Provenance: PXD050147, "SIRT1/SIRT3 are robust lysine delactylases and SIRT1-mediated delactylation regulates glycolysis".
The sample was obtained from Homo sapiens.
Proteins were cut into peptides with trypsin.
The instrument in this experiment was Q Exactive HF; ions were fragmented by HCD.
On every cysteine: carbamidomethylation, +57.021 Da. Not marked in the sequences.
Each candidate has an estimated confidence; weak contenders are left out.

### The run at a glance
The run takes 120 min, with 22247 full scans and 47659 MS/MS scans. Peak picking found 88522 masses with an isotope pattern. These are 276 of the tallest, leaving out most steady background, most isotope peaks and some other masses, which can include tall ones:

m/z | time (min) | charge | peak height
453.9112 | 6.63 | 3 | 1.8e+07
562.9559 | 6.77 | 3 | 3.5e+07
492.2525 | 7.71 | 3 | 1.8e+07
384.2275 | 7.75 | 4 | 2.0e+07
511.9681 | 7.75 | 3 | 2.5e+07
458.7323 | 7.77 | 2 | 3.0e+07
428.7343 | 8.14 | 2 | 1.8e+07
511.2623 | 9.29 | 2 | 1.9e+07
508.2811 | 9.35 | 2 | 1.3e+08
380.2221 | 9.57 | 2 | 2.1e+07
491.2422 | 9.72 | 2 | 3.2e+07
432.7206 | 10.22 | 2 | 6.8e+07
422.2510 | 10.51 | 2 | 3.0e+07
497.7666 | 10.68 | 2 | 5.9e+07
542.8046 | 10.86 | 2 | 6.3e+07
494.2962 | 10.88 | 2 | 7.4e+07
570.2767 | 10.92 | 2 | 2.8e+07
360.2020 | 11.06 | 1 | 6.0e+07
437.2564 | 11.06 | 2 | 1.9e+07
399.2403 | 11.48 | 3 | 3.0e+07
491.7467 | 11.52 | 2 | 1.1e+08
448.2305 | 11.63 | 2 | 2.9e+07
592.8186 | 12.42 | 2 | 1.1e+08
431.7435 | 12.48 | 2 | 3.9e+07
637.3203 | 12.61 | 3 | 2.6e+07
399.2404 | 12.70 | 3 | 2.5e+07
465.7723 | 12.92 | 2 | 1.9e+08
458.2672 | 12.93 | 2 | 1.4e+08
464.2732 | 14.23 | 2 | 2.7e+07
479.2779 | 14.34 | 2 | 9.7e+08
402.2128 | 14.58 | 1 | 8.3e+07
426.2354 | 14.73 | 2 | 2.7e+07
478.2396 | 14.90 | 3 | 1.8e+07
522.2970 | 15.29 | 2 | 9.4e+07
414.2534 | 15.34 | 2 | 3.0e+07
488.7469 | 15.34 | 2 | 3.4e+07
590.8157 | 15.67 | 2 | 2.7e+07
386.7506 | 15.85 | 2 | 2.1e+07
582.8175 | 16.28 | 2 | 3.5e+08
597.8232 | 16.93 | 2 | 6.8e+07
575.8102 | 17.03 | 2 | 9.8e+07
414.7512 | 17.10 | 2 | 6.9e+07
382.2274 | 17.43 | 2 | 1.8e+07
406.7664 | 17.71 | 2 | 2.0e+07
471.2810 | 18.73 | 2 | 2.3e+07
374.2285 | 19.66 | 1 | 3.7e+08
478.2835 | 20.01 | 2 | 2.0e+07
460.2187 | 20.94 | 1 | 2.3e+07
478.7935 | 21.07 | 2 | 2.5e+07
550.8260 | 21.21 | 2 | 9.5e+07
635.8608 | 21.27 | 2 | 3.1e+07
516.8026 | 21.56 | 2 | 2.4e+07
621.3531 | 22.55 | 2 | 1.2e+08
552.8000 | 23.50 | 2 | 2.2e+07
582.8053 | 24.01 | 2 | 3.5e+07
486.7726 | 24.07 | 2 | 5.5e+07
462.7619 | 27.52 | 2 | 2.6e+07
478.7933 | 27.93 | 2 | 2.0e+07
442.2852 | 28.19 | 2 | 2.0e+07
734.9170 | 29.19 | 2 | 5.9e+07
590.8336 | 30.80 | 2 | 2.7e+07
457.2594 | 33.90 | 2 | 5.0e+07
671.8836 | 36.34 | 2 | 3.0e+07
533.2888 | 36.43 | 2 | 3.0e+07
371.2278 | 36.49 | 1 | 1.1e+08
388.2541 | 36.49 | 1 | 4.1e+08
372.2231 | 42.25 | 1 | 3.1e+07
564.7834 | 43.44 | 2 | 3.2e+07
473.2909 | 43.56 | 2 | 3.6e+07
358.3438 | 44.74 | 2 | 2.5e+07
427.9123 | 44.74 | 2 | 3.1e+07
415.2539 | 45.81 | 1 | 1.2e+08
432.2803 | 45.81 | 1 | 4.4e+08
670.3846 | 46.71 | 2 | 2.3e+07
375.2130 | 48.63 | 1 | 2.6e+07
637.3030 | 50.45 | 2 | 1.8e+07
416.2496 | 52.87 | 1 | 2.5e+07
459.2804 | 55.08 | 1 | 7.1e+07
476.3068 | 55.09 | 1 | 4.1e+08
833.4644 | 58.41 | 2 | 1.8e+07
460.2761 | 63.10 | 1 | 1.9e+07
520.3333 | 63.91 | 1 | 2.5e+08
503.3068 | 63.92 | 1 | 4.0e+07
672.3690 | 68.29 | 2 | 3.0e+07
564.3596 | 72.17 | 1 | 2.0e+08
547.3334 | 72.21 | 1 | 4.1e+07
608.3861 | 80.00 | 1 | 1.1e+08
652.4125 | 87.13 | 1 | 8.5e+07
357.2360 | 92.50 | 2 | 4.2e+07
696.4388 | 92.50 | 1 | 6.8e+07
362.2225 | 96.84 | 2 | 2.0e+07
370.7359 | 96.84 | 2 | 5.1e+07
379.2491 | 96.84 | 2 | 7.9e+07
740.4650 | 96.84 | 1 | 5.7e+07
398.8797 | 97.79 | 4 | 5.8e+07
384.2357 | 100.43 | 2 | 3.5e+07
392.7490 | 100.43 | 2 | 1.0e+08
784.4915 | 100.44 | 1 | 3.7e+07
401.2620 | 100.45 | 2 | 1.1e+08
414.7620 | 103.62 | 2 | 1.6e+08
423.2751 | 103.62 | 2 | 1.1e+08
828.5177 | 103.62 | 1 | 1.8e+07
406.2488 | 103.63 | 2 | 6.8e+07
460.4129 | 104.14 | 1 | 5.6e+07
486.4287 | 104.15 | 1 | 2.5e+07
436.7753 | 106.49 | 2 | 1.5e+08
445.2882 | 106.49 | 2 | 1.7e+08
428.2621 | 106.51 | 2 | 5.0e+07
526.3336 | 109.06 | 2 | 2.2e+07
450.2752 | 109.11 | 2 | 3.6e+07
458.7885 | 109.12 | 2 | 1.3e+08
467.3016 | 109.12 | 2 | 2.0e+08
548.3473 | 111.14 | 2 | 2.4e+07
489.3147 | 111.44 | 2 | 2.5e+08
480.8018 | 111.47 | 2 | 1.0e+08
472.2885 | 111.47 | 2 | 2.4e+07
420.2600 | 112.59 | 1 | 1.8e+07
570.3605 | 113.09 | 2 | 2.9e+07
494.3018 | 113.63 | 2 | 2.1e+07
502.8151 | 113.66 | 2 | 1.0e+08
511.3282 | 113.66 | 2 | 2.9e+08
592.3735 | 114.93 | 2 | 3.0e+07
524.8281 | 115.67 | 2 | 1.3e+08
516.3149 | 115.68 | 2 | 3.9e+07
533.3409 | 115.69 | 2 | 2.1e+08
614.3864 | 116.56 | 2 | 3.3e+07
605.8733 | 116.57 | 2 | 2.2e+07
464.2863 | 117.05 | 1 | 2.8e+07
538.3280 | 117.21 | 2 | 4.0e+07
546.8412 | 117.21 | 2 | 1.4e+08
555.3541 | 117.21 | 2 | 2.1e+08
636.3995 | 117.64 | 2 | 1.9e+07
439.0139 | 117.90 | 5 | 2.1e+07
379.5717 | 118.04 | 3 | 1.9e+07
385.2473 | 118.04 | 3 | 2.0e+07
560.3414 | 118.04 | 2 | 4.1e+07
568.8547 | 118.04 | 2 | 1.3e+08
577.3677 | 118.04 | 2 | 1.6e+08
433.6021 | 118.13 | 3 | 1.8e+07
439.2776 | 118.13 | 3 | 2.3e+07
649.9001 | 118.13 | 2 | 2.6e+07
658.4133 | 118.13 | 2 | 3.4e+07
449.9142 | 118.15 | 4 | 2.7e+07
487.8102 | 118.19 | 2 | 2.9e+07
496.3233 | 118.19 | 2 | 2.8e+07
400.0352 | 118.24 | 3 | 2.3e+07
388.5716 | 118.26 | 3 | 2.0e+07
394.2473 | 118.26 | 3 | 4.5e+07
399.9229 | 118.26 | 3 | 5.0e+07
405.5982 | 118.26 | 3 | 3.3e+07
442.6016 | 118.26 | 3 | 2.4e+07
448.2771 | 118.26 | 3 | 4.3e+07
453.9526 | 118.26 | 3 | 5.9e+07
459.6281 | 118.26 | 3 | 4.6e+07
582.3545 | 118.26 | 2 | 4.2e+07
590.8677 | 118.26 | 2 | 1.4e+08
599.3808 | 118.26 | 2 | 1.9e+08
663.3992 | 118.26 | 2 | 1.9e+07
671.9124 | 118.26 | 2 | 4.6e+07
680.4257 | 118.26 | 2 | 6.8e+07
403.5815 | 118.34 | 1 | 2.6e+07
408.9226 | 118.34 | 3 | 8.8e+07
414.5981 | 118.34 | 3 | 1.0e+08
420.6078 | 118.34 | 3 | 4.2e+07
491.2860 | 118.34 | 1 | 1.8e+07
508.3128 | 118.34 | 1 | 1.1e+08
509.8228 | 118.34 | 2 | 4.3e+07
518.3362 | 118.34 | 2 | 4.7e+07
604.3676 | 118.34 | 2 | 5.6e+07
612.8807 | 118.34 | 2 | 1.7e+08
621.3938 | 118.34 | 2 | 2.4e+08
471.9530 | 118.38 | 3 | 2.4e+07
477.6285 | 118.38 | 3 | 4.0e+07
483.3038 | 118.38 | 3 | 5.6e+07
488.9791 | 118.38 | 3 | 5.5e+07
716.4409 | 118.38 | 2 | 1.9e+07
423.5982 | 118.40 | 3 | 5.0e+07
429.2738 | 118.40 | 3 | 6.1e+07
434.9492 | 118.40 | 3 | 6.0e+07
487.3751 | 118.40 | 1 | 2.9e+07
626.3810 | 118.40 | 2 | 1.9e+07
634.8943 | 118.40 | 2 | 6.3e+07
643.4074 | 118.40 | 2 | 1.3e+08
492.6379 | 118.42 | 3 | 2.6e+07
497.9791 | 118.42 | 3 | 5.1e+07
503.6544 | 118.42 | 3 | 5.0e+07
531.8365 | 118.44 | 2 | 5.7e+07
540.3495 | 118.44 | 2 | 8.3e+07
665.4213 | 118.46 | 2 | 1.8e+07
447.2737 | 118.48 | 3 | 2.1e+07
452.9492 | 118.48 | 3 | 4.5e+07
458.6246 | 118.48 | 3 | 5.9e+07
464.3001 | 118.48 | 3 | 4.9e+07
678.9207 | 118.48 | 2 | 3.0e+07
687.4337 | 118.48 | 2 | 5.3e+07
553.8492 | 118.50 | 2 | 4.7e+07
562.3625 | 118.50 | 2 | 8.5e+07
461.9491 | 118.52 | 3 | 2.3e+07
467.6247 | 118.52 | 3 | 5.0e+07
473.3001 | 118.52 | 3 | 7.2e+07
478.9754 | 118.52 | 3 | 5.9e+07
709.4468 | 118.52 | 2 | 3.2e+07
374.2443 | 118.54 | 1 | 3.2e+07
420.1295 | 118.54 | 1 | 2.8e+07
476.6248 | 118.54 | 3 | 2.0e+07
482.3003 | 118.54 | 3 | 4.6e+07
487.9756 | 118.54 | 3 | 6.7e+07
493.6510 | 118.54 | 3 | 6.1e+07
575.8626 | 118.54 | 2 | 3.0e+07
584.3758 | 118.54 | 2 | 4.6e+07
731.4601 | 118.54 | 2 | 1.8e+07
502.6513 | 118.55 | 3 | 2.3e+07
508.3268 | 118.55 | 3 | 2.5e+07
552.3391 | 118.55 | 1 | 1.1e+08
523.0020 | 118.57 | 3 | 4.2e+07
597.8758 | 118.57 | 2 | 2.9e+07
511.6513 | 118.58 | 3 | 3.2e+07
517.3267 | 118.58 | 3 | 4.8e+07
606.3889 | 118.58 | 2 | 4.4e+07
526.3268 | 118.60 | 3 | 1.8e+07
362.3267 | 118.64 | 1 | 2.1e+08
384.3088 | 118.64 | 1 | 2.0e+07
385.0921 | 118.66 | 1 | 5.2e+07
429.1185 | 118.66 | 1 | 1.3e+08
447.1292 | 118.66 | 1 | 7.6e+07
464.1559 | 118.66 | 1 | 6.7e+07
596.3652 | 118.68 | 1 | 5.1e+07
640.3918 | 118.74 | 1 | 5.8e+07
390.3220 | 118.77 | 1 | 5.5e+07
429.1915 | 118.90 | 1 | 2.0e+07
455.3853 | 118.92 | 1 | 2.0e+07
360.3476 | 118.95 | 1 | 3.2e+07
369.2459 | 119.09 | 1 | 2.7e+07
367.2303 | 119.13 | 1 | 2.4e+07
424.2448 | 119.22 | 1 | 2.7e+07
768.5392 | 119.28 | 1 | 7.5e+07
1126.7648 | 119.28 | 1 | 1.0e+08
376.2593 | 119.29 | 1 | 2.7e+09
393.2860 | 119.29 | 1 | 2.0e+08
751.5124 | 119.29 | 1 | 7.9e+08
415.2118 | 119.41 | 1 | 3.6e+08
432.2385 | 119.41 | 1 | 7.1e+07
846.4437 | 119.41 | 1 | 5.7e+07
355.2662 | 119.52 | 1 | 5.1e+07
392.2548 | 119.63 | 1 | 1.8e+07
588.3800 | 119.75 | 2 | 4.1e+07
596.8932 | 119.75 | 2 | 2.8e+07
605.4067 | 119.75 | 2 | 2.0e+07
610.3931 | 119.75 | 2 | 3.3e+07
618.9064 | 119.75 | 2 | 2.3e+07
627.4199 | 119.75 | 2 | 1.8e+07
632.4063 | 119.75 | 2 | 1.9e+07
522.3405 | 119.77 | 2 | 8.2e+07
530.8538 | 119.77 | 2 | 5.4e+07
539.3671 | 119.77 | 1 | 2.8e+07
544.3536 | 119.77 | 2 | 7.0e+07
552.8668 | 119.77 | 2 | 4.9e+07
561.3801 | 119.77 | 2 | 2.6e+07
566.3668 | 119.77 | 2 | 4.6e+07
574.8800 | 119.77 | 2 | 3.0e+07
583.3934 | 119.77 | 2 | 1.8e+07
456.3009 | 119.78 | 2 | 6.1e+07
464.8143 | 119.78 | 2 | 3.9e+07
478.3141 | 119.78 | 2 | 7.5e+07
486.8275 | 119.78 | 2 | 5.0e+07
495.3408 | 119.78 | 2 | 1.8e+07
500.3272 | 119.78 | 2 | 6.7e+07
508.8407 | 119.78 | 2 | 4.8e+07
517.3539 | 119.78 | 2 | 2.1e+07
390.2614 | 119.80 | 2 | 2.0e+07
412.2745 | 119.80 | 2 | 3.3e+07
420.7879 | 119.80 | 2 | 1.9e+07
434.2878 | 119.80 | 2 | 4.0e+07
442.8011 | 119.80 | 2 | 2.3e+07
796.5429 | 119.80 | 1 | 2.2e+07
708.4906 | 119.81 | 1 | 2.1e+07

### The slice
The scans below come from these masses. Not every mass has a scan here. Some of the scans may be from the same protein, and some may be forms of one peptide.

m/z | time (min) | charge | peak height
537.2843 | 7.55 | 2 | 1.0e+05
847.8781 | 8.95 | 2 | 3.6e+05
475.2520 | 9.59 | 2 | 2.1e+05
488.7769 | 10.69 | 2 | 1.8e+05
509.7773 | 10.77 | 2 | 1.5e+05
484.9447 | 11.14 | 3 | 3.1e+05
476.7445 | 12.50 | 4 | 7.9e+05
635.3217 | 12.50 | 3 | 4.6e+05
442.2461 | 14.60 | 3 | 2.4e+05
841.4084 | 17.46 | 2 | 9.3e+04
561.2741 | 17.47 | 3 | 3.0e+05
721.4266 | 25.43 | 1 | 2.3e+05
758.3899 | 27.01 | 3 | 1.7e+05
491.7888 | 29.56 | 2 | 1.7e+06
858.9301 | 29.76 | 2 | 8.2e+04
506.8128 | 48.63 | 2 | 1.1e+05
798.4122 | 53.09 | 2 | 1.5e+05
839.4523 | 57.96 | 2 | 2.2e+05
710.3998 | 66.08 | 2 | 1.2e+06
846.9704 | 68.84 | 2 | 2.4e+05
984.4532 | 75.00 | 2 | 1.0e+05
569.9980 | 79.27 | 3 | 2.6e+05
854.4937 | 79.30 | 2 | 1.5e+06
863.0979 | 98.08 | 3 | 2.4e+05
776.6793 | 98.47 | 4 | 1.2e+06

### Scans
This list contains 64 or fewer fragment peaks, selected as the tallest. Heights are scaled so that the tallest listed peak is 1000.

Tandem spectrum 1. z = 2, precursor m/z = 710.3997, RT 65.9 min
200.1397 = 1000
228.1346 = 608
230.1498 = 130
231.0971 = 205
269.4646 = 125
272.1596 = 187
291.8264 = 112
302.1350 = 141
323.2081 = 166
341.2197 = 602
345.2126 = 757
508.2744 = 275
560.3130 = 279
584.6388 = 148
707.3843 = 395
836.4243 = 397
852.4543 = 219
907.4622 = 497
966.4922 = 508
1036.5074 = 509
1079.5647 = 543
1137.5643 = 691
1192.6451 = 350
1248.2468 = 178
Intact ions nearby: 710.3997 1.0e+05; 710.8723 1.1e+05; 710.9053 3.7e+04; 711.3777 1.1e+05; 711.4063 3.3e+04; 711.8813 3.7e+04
Peptide candidates: {"NLLLNGK(lac)SYPTK": "90%"}
Source protein: Metastasis-associated protein MTA1 (MTA1, Q13330)
Marked peaks: 200.14 [a2], 345.21 [y3], 228.13 [b2], 341.22 [b3], 1079.56 [y9], 966.49 [y8], 1192.65 [y10], 508.27 [y4], 852.45 [y7], 323.21 [b3-H2O], 230.15 [y2-H2O]

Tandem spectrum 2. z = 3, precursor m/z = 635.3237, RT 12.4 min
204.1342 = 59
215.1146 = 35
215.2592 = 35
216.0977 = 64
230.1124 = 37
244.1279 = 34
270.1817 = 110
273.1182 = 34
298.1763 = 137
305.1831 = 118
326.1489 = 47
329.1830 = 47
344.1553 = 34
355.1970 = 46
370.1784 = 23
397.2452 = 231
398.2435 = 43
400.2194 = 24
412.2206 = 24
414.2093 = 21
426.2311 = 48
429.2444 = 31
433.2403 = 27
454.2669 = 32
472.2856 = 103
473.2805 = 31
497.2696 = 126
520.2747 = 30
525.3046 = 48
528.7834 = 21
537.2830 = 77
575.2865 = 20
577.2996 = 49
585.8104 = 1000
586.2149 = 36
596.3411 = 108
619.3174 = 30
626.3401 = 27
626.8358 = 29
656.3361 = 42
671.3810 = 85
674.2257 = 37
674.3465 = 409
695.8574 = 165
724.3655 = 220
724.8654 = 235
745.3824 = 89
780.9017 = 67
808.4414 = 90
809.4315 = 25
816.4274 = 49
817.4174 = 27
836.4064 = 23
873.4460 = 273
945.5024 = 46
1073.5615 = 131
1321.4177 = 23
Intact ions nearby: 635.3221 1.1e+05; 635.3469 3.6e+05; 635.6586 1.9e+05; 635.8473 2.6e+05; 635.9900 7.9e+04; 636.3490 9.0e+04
Peptide candidates: {"AGSQLGPGYQHHAQPK(lac)R": "80%"}
Source protein: Kinesin-like protein KIF23 (KIF23, Q02241), if the peptide is right
Marked peaks: 724.87 [y12++ M+1], 724.37 [y12++], 695.86 [y11++], 1073.56 [y8], 497.27 [int. AQPK(lac)], 472.29 [y3], 808.44 [y6], 671.38 [y5], 537.28 [y8++], 780.90 [y13++], 216.10 [b3], 426.23 [int. QPK(lac)], 326.15 [b4-H2O], 329.18 [int. SQL], 945.50 [y7], 344.16 [b4], 273.12 [int. GSQ], 836.41 [y14-NH3++]

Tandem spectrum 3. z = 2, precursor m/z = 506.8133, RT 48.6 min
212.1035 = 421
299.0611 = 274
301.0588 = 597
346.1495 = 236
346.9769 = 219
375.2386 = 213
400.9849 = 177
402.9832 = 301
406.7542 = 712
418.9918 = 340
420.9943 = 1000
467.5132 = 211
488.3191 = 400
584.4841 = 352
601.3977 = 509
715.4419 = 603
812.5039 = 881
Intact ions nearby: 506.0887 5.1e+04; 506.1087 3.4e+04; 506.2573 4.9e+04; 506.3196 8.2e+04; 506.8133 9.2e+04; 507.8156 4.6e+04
Peptide candidates: {"TVPNIIK(lac)R": "75%"}
Source protein: Histone-lysine N-methyltransferase 2A (KMT2A, Q03164), if the peptide is right
Marked peaks: 812.50 [y6], 406.75 [y6++], 715.44 [y5], 601.40 [y4], 212.10 [int. PN], 488.32 [y3], 375.24 [y2]

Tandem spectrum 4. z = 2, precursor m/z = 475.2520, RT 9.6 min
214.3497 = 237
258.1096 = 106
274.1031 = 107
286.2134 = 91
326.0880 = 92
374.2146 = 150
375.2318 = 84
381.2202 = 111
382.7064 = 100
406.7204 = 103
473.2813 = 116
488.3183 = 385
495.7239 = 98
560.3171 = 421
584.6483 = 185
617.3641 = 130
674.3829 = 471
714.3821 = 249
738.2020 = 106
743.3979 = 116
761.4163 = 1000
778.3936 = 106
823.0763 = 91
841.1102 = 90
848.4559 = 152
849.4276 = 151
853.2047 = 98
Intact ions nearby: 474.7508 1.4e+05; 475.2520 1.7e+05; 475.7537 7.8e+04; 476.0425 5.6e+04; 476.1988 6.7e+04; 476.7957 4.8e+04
Peptide candidates: {"TSSGEIK(lac)R": "90%"}
Source protein: Zinc finger protein 592 (ZNF592, Q92610) (or a close relative)
Marked peaks: 761.42 [y6], 674.38 [y5], 488.32 [y3], 848.46 [y7], 617.36 [y4], 743.40 [y6-H2O], 274.10 [int. SGE], 258.11 [b3-H2O], 375.23 [y2]

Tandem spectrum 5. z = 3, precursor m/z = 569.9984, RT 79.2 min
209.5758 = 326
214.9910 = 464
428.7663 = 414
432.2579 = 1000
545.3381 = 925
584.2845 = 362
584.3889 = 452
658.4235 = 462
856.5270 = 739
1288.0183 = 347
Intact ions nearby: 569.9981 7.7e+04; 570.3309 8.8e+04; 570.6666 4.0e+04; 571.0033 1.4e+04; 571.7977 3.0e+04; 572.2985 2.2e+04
Peptide candidates: {"VAPVINNGSPTILGK(lac)R": "40%"}
Source protein: Metastasis-associated protein MTA1 (MTA1, Q13330), if the peptide is right
Marked peaks: 432.26 [y3], 545.34 [y4], 856.53 [y7], 658.42 [y5], 428.77 [y7++]

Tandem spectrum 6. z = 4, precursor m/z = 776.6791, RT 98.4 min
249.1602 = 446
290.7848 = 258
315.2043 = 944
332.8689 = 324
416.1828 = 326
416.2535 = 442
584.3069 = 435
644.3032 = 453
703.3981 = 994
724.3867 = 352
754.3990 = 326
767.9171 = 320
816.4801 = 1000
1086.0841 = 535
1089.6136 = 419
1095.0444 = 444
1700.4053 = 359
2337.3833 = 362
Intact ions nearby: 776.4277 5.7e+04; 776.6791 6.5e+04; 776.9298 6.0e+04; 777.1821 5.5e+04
Peptide candidates: {"YLETHPRPPKPDPVK(lac)SVSSVLSSLTPAK selected as M+1": "20%", "YLETHPRPPK(lac)PDPVKSVSSVLSSLTPAK selected as M+1": "20%"}
The fragments leave the site open.
Source protein: Metastasis-associated protein MTA1 (MTA1, Q13330), if the peptide is right
Marked peaks, assuming the first: 816.48 [y8], 703.40 [y7], 315.20 [y3], 644.30 [b5], 249.16 [a2], 416.25 [y4], 1089.61 [y11]

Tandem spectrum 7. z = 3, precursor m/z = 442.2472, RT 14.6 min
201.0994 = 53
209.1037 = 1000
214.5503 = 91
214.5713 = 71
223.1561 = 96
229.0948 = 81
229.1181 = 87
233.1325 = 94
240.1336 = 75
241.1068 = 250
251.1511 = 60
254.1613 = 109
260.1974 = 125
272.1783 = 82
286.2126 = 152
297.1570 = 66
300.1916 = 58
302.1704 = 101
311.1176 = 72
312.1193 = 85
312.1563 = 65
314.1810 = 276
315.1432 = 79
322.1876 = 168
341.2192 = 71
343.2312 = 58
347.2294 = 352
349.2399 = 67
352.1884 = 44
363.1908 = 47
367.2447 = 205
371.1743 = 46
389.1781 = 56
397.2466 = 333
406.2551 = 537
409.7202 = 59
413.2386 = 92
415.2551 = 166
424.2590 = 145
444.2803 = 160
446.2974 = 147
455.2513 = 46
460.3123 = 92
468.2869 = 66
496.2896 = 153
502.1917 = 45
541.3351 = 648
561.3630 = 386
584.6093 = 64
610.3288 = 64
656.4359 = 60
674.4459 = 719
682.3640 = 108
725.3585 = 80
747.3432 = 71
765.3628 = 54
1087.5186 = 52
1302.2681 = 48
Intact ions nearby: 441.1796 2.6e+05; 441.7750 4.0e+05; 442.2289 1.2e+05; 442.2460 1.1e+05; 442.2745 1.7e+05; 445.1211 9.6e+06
Peptide candidates: {"RPLENDGPVK(lac)K": "60%", "RPLENDGPVKK(lac)": "10%"}
The fragments leave the site open.
Source protein: DNA mismatch repair protein Msh3 (MSH3, P20585), if the peptide is right
Marked peaks, assuming the first: 347.23 [y2], 367.24 [b3], 496.29 [b4], 446.30 [y3], 254.16 [b2], 272.18 [y4++], 725.36 [b6], 240.13 [b4-NH3++], 297.16 [b5-NH3++], 610.33 [b5]

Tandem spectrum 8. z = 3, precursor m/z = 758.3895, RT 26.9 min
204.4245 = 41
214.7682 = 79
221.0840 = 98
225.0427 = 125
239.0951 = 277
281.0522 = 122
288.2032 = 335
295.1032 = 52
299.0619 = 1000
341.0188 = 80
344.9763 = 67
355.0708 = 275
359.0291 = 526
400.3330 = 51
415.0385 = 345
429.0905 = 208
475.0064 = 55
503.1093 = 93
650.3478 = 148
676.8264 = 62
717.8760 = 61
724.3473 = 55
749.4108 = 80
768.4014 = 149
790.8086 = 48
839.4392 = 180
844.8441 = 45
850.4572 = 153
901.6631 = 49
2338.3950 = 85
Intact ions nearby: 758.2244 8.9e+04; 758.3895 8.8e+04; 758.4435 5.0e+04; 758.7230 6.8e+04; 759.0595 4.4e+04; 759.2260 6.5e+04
Peptide candidates: {"RPVSGVGDAPGTSNGATVSSTK(lac)R": "35%"}
Source protein: Zinc finger protein 592 (ZNF592, Q92610), if the peptide is right
Marked peaks: 839.44 [b9], 850.46 [y7], 768.40 [b8], 650.35 [y5], 749.41 [y6], 676.83 [b15++], 717.88 [y14++]

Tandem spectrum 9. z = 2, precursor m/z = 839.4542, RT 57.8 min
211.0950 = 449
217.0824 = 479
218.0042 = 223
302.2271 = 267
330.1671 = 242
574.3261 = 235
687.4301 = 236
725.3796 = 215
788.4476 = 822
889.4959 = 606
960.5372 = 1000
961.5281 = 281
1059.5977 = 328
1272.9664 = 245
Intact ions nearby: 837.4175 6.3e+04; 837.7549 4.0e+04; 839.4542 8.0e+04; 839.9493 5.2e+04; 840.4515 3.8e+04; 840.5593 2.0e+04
Peptide candidates: {"TDLSTTVATPSSGLK(lac)K": "35%"}
Source protein: Histone-lysine N-methyltransferase 2A (KMT2A, Q03164), if the peptide is right
Marked peaks: 960.54 [y9], 788.45 [y7], 889.50 [y8], 217.08 [b2], 1059.60 [y10], 330.17 [b3]

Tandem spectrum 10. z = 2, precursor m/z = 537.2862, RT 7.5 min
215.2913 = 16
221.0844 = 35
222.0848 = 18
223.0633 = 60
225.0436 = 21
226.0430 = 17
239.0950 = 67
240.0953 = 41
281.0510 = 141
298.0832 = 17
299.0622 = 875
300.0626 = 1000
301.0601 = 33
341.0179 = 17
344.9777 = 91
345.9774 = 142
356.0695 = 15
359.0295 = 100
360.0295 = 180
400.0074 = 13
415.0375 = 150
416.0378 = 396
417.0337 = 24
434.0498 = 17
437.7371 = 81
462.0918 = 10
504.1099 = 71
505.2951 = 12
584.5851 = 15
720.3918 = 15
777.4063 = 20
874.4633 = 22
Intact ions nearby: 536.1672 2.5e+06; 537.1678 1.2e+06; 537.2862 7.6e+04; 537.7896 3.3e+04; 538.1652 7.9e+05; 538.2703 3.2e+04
Peptide candidates: {"GAAPGSQTGK(lac)K": "25%", "GAAPGSQTGKK(lac)": "10%"}
The fragments leave the site open.
Source protein: Zinc finger protein 592 (ZNF592, Q92610), if the peptide is right
Marked peaks, assuming the first: 437.74 [y8++], 874.46 [y8], 777.41 [y7], 720.39 [y6], 505.30 [y4]

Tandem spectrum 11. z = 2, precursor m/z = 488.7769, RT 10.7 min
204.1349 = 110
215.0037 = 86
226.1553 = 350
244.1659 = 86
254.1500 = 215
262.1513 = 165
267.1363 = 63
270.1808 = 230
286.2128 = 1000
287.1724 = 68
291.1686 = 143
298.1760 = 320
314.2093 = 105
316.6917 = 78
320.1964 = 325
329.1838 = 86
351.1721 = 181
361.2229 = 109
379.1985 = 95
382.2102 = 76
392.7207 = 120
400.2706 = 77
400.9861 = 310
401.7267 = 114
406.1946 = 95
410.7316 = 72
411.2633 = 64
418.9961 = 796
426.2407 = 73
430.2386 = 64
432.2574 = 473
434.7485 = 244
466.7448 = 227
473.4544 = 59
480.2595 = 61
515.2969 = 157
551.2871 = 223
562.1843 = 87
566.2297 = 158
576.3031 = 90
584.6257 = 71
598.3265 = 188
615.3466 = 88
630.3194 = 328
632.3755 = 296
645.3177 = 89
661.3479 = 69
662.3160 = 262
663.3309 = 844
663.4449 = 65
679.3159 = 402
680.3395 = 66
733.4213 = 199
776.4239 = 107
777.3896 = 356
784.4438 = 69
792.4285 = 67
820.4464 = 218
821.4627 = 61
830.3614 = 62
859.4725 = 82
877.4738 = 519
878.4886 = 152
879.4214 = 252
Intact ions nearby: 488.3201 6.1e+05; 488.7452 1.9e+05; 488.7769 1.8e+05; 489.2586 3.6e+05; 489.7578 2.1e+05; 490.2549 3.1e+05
Peptide candidates: {"VGSTK(lac)AVSR": "75%"}
Source protein: DNA mismatch repair protein Msh3 (MSH3, P20585), if the peptide is right
Marked peaks: 877.47 [y8], 432.26 [y4], 632.38 [y5], 820.45 [y7], 733.42 [y6], 598.33 [b6-H2O], 262.15 [y2], 392.72 [b8-H2O++], 401.73 [b8++], 361.22 [y3], 615.35 [y5-NH3], 859.47 [y8-H2O], 316.69 [y5++], 410.73 [y7++], 430.24 [y8-H2O++], 480.26 [precursor-NH3++]

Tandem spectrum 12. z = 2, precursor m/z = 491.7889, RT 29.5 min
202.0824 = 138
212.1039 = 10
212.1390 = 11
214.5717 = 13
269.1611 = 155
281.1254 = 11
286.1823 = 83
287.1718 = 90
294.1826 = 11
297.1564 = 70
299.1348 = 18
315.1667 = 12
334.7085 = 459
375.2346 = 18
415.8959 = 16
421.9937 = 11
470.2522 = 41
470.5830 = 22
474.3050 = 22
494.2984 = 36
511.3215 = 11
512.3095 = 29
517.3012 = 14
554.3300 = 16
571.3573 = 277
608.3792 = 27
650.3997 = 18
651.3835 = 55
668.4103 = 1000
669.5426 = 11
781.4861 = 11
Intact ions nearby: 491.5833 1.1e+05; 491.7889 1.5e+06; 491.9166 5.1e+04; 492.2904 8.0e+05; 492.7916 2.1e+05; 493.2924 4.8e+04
Peptide candidates: {"GGSLPPVK(lac)R": "90%"}
Source protein: Metastasis-associated protein MTA1 (MTA1, Q13330)
Marked peaks: 668.41 [y5], 334.71 [y5++], 571.36 [y4], 202.08 [b3], 287.17 [a4], 286.18 [y4++], 297.16 [b4-H2O], 651.38 [y5-NH3], 494.30 [int. PPVK(lac)], 474.31 [y3], 375.23 [y2], 554.33 [y4-NH3], 315.17 [b4], 294.18 [int. PPV]

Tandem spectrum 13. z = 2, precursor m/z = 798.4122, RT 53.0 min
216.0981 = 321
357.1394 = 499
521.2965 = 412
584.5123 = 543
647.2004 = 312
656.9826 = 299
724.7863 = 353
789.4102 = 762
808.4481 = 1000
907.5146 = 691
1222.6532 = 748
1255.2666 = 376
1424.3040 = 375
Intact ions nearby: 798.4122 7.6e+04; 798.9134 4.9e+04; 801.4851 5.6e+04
Peptide candidates: {"QSSASDLVSK(lac)SSSLK": "40%"}
Source protein: Histone-lysine N-methyltransferase 2A (KMT2A, Q03164), if the peptide is right
Marked peaks: 808.45 [y7], 789.41 [precursor-H2O++], 1222.65 [y11], 907.51 [y8], 357.14 [b4-NH3], 521.30 [y5], 216.10 [b2]

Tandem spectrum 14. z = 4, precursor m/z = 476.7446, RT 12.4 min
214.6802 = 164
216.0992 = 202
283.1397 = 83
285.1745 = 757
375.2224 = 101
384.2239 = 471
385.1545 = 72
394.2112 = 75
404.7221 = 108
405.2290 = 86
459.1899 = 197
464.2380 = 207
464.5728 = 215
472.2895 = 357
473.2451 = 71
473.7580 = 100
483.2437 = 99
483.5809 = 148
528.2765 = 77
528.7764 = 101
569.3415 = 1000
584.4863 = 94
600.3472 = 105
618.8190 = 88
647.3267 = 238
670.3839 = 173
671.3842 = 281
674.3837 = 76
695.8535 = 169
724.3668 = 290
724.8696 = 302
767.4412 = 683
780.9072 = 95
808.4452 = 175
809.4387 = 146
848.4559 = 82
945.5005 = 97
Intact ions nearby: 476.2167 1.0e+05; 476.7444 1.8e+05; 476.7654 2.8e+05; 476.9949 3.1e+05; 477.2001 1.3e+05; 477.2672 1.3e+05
Peptide candidates: {"AGSQLGPGYQHHAQPK(lac)R": "85%"}
Source protein: Kinesin-like protein KIF23 (KIF23, Q02241)
Marked peaks: 472.29 [y3], 724.87 [y12++ M+1], 724.37 [y12++], 671.38 [y5], 647.33 [y10++], 464.57 [y11+++ M+1], 464.24 [y11+++], 216.10 [b3], 808.45 [y6], 695.85 [y11++], 483.58 [y12+++ M+1], 404.72 [y6++], 600.35 [y4], 528.78 [y8-NH3++], 483.24 [y12+++], 945.50 [y7], 780.91 [y13++], 618.82 [y9++]

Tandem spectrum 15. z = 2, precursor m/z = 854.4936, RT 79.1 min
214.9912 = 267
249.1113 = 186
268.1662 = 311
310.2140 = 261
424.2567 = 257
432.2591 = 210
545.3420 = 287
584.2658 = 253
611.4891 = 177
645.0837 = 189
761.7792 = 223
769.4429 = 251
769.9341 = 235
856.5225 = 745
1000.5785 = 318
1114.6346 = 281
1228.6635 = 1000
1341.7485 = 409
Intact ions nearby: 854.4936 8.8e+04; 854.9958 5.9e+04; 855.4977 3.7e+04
Peptide candidates: {"VAPVINNGSPTILGK(lac)R": "90%"}
Source protein: Metastasis-associated protein MTA1 (MTA1, Q13330)
Marked peaks: 1228.66 [y11], 856.52 [y7], 1341.75 [y12], 1000.58 [y9], 268.17 [b3], 545.34 [y4], 1114.63 [y10], 310.21 [int. PVI], 424.26 [int. PVIN], 769.44 [y14++], 432.26 [y3]

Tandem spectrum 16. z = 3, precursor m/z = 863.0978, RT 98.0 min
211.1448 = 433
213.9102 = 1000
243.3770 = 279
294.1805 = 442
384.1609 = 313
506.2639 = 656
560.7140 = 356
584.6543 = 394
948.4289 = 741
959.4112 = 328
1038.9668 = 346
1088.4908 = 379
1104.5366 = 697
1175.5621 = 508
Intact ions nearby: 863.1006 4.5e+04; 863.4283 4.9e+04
Peptide candidates: {"TADNATK(lac)NAEPLINLDVNNPDFK selected as M+1": "40%"}
Source protein: RNA transcription, translation and transport factor protein (RTRAF, Q9Y224), if the peptide is right
Marked peaks: 948.43 [y8], 506.26 [y4], 1175.56 [y10], 294.18 [y2], 1088.49 [b10]

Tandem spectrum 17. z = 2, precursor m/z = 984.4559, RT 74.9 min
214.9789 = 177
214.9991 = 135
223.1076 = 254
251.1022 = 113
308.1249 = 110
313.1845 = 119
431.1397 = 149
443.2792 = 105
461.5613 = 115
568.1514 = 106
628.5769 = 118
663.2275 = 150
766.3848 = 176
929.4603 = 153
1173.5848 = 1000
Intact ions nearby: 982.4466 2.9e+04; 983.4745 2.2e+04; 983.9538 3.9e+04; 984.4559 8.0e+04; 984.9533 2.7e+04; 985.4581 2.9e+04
Peptide candidates: {"SYGEEDIPFYSSSTGK(lac)K selected as M+1": "40%"}
Source protein: Histone-lysine N-methyltransferase 2A (KMT2A, Q03164), if the peptide is right
Marked peaks: 1173.58 [y10], 223.11 [a2], 766.38 [y7], 929.46 [y8], 663.23 [b6-H2O], 431.14 [int. GEED], 251.10 [b2], 308.12 [b3]

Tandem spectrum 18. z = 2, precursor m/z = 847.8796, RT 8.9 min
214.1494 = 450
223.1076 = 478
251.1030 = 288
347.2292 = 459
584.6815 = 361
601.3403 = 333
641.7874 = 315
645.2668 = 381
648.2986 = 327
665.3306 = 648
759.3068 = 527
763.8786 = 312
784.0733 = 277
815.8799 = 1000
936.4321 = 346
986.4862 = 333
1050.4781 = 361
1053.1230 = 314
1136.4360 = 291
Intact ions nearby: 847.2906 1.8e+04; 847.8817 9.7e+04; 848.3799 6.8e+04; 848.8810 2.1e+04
Peptide candidates: {"SYEQHNGVDGNM(ox)K(lac)K": "35%"}
Source protein: Metastasis-associated protein MTA1 (MTA1, Q13330), if the peptide is right
Marked peaks: 815.88 [precursor-CH4SO++], 665.33 [y5], 759.31 [b6], 223.11 [a2], 347.23 [y2], 645.27 [b5], 986.49 [y9-CH4SO], 648.30 [y5-NH3], 251.10 [b2]

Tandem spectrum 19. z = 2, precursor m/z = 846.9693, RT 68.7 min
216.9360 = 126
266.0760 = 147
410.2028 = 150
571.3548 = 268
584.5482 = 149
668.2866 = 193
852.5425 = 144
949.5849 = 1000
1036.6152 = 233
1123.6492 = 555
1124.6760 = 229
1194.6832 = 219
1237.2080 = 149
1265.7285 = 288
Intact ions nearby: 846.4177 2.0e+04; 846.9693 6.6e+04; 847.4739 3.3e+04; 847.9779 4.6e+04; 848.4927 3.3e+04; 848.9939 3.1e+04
Peptide candidates: {"GSPSVAASSPPAIPK(lac)VR": "40%"}
Source protein: Zinc finger protein 592 (ZNF592, Q92610), if the peptide is right
Marked peaks: 949.58 [y8], 1123.65 [y10], 1265.73 [y12], 571.35 [y4], 1036.62 [y9], 1194.68 [y11], 410.20 [b5-H2O], 852.54 [y7]

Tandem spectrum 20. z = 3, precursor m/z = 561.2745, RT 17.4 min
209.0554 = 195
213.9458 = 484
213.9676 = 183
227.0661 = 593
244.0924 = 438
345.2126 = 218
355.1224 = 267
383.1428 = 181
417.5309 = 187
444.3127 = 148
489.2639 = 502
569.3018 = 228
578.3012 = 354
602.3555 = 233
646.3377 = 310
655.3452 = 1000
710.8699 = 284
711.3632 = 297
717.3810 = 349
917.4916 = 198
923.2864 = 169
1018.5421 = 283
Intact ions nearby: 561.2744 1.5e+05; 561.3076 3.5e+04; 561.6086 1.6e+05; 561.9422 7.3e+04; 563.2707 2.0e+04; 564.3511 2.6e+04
Peptide candidates: {"EDQPGHTK(lac)DLSGPTK": "90%"}
Source protein: Zinc finger protein 592 (ZNF592, Q92610)
Marked peaks: 655.35 [y12++], 227.07 [b2-H2O], 489.26 [y5], 244.09 [int. DQ], 578.30 [y10++], 717.38 [y7], 646.34 [y12-H2O++], 710.87 [y13-NH3++], 1018.54 [y9], 355.12 [b3-H2O], 602.36 [y6], 569.30 [y10-H2O++], 345.21 [y3], 917.49 [y8]

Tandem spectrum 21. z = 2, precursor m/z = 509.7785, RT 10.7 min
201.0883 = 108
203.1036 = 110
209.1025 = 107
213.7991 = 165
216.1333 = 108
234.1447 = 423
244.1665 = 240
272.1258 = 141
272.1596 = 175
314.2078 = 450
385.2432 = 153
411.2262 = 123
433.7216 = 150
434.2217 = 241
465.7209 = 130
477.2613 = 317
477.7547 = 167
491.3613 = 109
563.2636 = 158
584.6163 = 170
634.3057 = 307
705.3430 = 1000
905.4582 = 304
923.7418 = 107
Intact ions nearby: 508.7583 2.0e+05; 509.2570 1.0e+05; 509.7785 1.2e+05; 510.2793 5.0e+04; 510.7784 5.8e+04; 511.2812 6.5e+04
Peptide candidates: {"LK(lac)AAEAESK": "90%"}
Source protein: Metastasis-associated protein MTA1 (MTA1, Q13330) (or a close relative)
Marked peaks: 705.34 [y7], 314.21 [b2], 234.14 [y2], 634.31 [y6], 905.46 [y8], 434.22 [y4], 244.17 [int. K(lac)A-CO], 272.16 [int. K(lac)A], 563.26 [y5], 385.24 [b3], 272.13 [int. AAE], 216.13 [y2-H2O], 201.09 [int. AE], 209.10 [y4-NH3++]

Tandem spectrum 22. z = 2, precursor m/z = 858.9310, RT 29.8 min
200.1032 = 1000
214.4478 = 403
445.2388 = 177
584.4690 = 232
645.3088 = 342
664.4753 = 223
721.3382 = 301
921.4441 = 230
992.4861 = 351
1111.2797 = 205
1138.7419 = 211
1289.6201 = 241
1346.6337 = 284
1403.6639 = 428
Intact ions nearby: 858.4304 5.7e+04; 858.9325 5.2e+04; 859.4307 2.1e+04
Peptide candidates: {"AQLGGPEAAK(lac)SDETAAK selected as M+1": "40%"}
Source protein: Heat shock protein beta-1 (HSPB1, P04792), if the peptide is right
Marked peaks: 200.10 [b2], 1403.66 [y14], 992.49 [y9], 645.31 [y12++], 721.34 [y7], 1346.63 [y13], 1289.62 [y12], 921.44 [y8]

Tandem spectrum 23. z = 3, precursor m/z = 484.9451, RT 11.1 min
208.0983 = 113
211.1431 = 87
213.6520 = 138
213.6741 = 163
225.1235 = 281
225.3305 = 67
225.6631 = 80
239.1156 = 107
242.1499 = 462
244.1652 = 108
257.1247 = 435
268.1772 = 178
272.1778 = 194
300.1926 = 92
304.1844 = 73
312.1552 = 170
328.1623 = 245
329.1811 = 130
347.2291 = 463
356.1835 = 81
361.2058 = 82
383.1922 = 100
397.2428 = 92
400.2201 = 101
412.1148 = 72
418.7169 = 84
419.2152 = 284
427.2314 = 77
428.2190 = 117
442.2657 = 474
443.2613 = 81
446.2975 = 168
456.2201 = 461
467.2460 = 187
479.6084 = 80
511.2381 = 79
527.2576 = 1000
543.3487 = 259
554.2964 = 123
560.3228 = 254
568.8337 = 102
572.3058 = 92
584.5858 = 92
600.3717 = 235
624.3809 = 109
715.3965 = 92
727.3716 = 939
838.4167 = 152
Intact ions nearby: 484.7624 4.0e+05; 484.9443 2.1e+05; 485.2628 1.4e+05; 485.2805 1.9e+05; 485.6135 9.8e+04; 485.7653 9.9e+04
Peptide candidates: {"KRPLENDGPVK(lac)K": "65%", "KRPLENDGPVKK(lac)": "10%"}
The fragments leave the site open.
Source protein: DNA mismatch repair protein Msh3 (MSH3, P20585), if the peptide is right
Marked peaks, assuming the first: 347.23 [y2], 543.35 [y4], 600.37 [y5], 272.18 [y4++], 268.18 [b2-NH3], 446.30 [y3], 624.38 [b5], 715.40 [y6], 397.24 [int. PVK(lac)], 418.72 [b7-NH3++], 361.21 [b6-NH3++], 427.23 [b7++], 304.18 [b5-NH3++]

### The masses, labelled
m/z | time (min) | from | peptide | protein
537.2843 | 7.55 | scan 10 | GAAPGSQTGK(lac)K (only a guess) | ZNF592, if the peptide is right
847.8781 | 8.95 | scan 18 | SYEQHNGVDGNM(ox)K(lac)K (only a guess) | MTA1, if the peptide is right
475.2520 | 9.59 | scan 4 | TSSGEIK(lac)R | ZNF592 (or a close relative)
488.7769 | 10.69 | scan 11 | VGSTK(lac)AVSR (uncertain) | MSH3, if the peptide is right
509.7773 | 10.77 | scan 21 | LK(lac)AAEAESK | MTA1 (or a close relative)
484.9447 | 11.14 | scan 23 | KRPLENDGPVK(lac)K (uncertain) | MSH3, if the peptide is right
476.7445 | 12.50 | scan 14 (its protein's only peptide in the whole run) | AGSQLGPGYQHHAQPK(lac)R | KIF23 (rests on one peptide)
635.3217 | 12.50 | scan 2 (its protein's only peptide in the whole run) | AGSQLGPGYQHHAQPK(lac)R (uncertain) | KIF23, if the peptide is right (rests on one peptide)
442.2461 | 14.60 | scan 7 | RPLENDGPVK(lac)K (uncertain) | MSH3, if the peptide is right
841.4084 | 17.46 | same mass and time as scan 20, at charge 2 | EDQPGHTK(lac)DLSGPTK | ZNF592
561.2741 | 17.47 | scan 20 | EDQPGHTK(lac)DLSGPTK | ZNF592
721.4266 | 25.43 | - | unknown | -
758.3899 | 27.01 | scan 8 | RPVSGVGDAPGTSNGATVSSTK(lac)R (only a guess) | ZNF592, if the peptide is right
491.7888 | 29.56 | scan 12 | GGSLPPVK(lac)R | MTA1
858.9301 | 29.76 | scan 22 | AQLGGPEAAK(lac)SDETAAK selected as M+1 (only a guess) | HSPB1, if the peptide is right
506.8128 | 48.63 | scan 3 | TVPNIIK(lac)R (uncertain) | KMT2A, if the peptide is right
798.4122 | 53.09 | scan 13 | QSSASDLVSK(lac)SSSLK (only a guess) | KMT2A, if the peptide is right
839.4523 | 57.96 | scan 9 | TDLSTTVATPSSGLK(lac)K (only a guess) | KMT2A, if the peptide is right
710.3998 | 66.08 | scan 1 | NLLLNGK(lac)SYPTK | MTA1
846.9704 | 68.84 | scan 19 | GSPSVAASSPPAIPK(lac)VR (only a guess) | ZNF592, if the peptide is right
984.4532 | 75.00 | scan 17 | SYGEEDIPFYSSSTGK(lac)K selected as M+1 (only a guess) | KMT2A, if the peptide is right
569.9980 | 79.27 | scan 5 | VAPVINNGSPTILGK(lac)R (only a guess) | MTA1, if the peptide is right
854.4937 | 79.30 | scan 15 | VAPVINNGSPTILGK(lac)R | MTA1
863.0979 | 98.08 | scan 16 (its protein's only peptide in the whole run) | TADNATK(lac)NAEPLINLDVNNPDFK selected as M+1 (only a guess) | RTRAF, if the peptide is right (rests on one peptide)
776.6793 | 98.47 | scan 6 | YLETHPRPPKPDPVK(lac)SVSSVLSSLTPAK selected as M+1 (only a guess) | MTA1, if the peptide is right

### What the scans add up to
- Scans 1, 12, 15 and 21: 4 peptides of Metastasis-associated protein MTA1 (MTA1, Q13330). These scans cover residues 342-350, 568-583, 620-631 and 637-645 of its 715 residues. 1 of the peptides could also come from a close relative. Scans 5, 6 and 18 may belong here too.
- Scans 4 and 20: 2 peptides of Zinc finger protein 592 (ZNF592, Q92610). These scans cover residues 302-316 and 382-389 of its 1267 residues. 1 of the peptides could also come from a close relative. Scans 8, 10 and 19 may belong here too.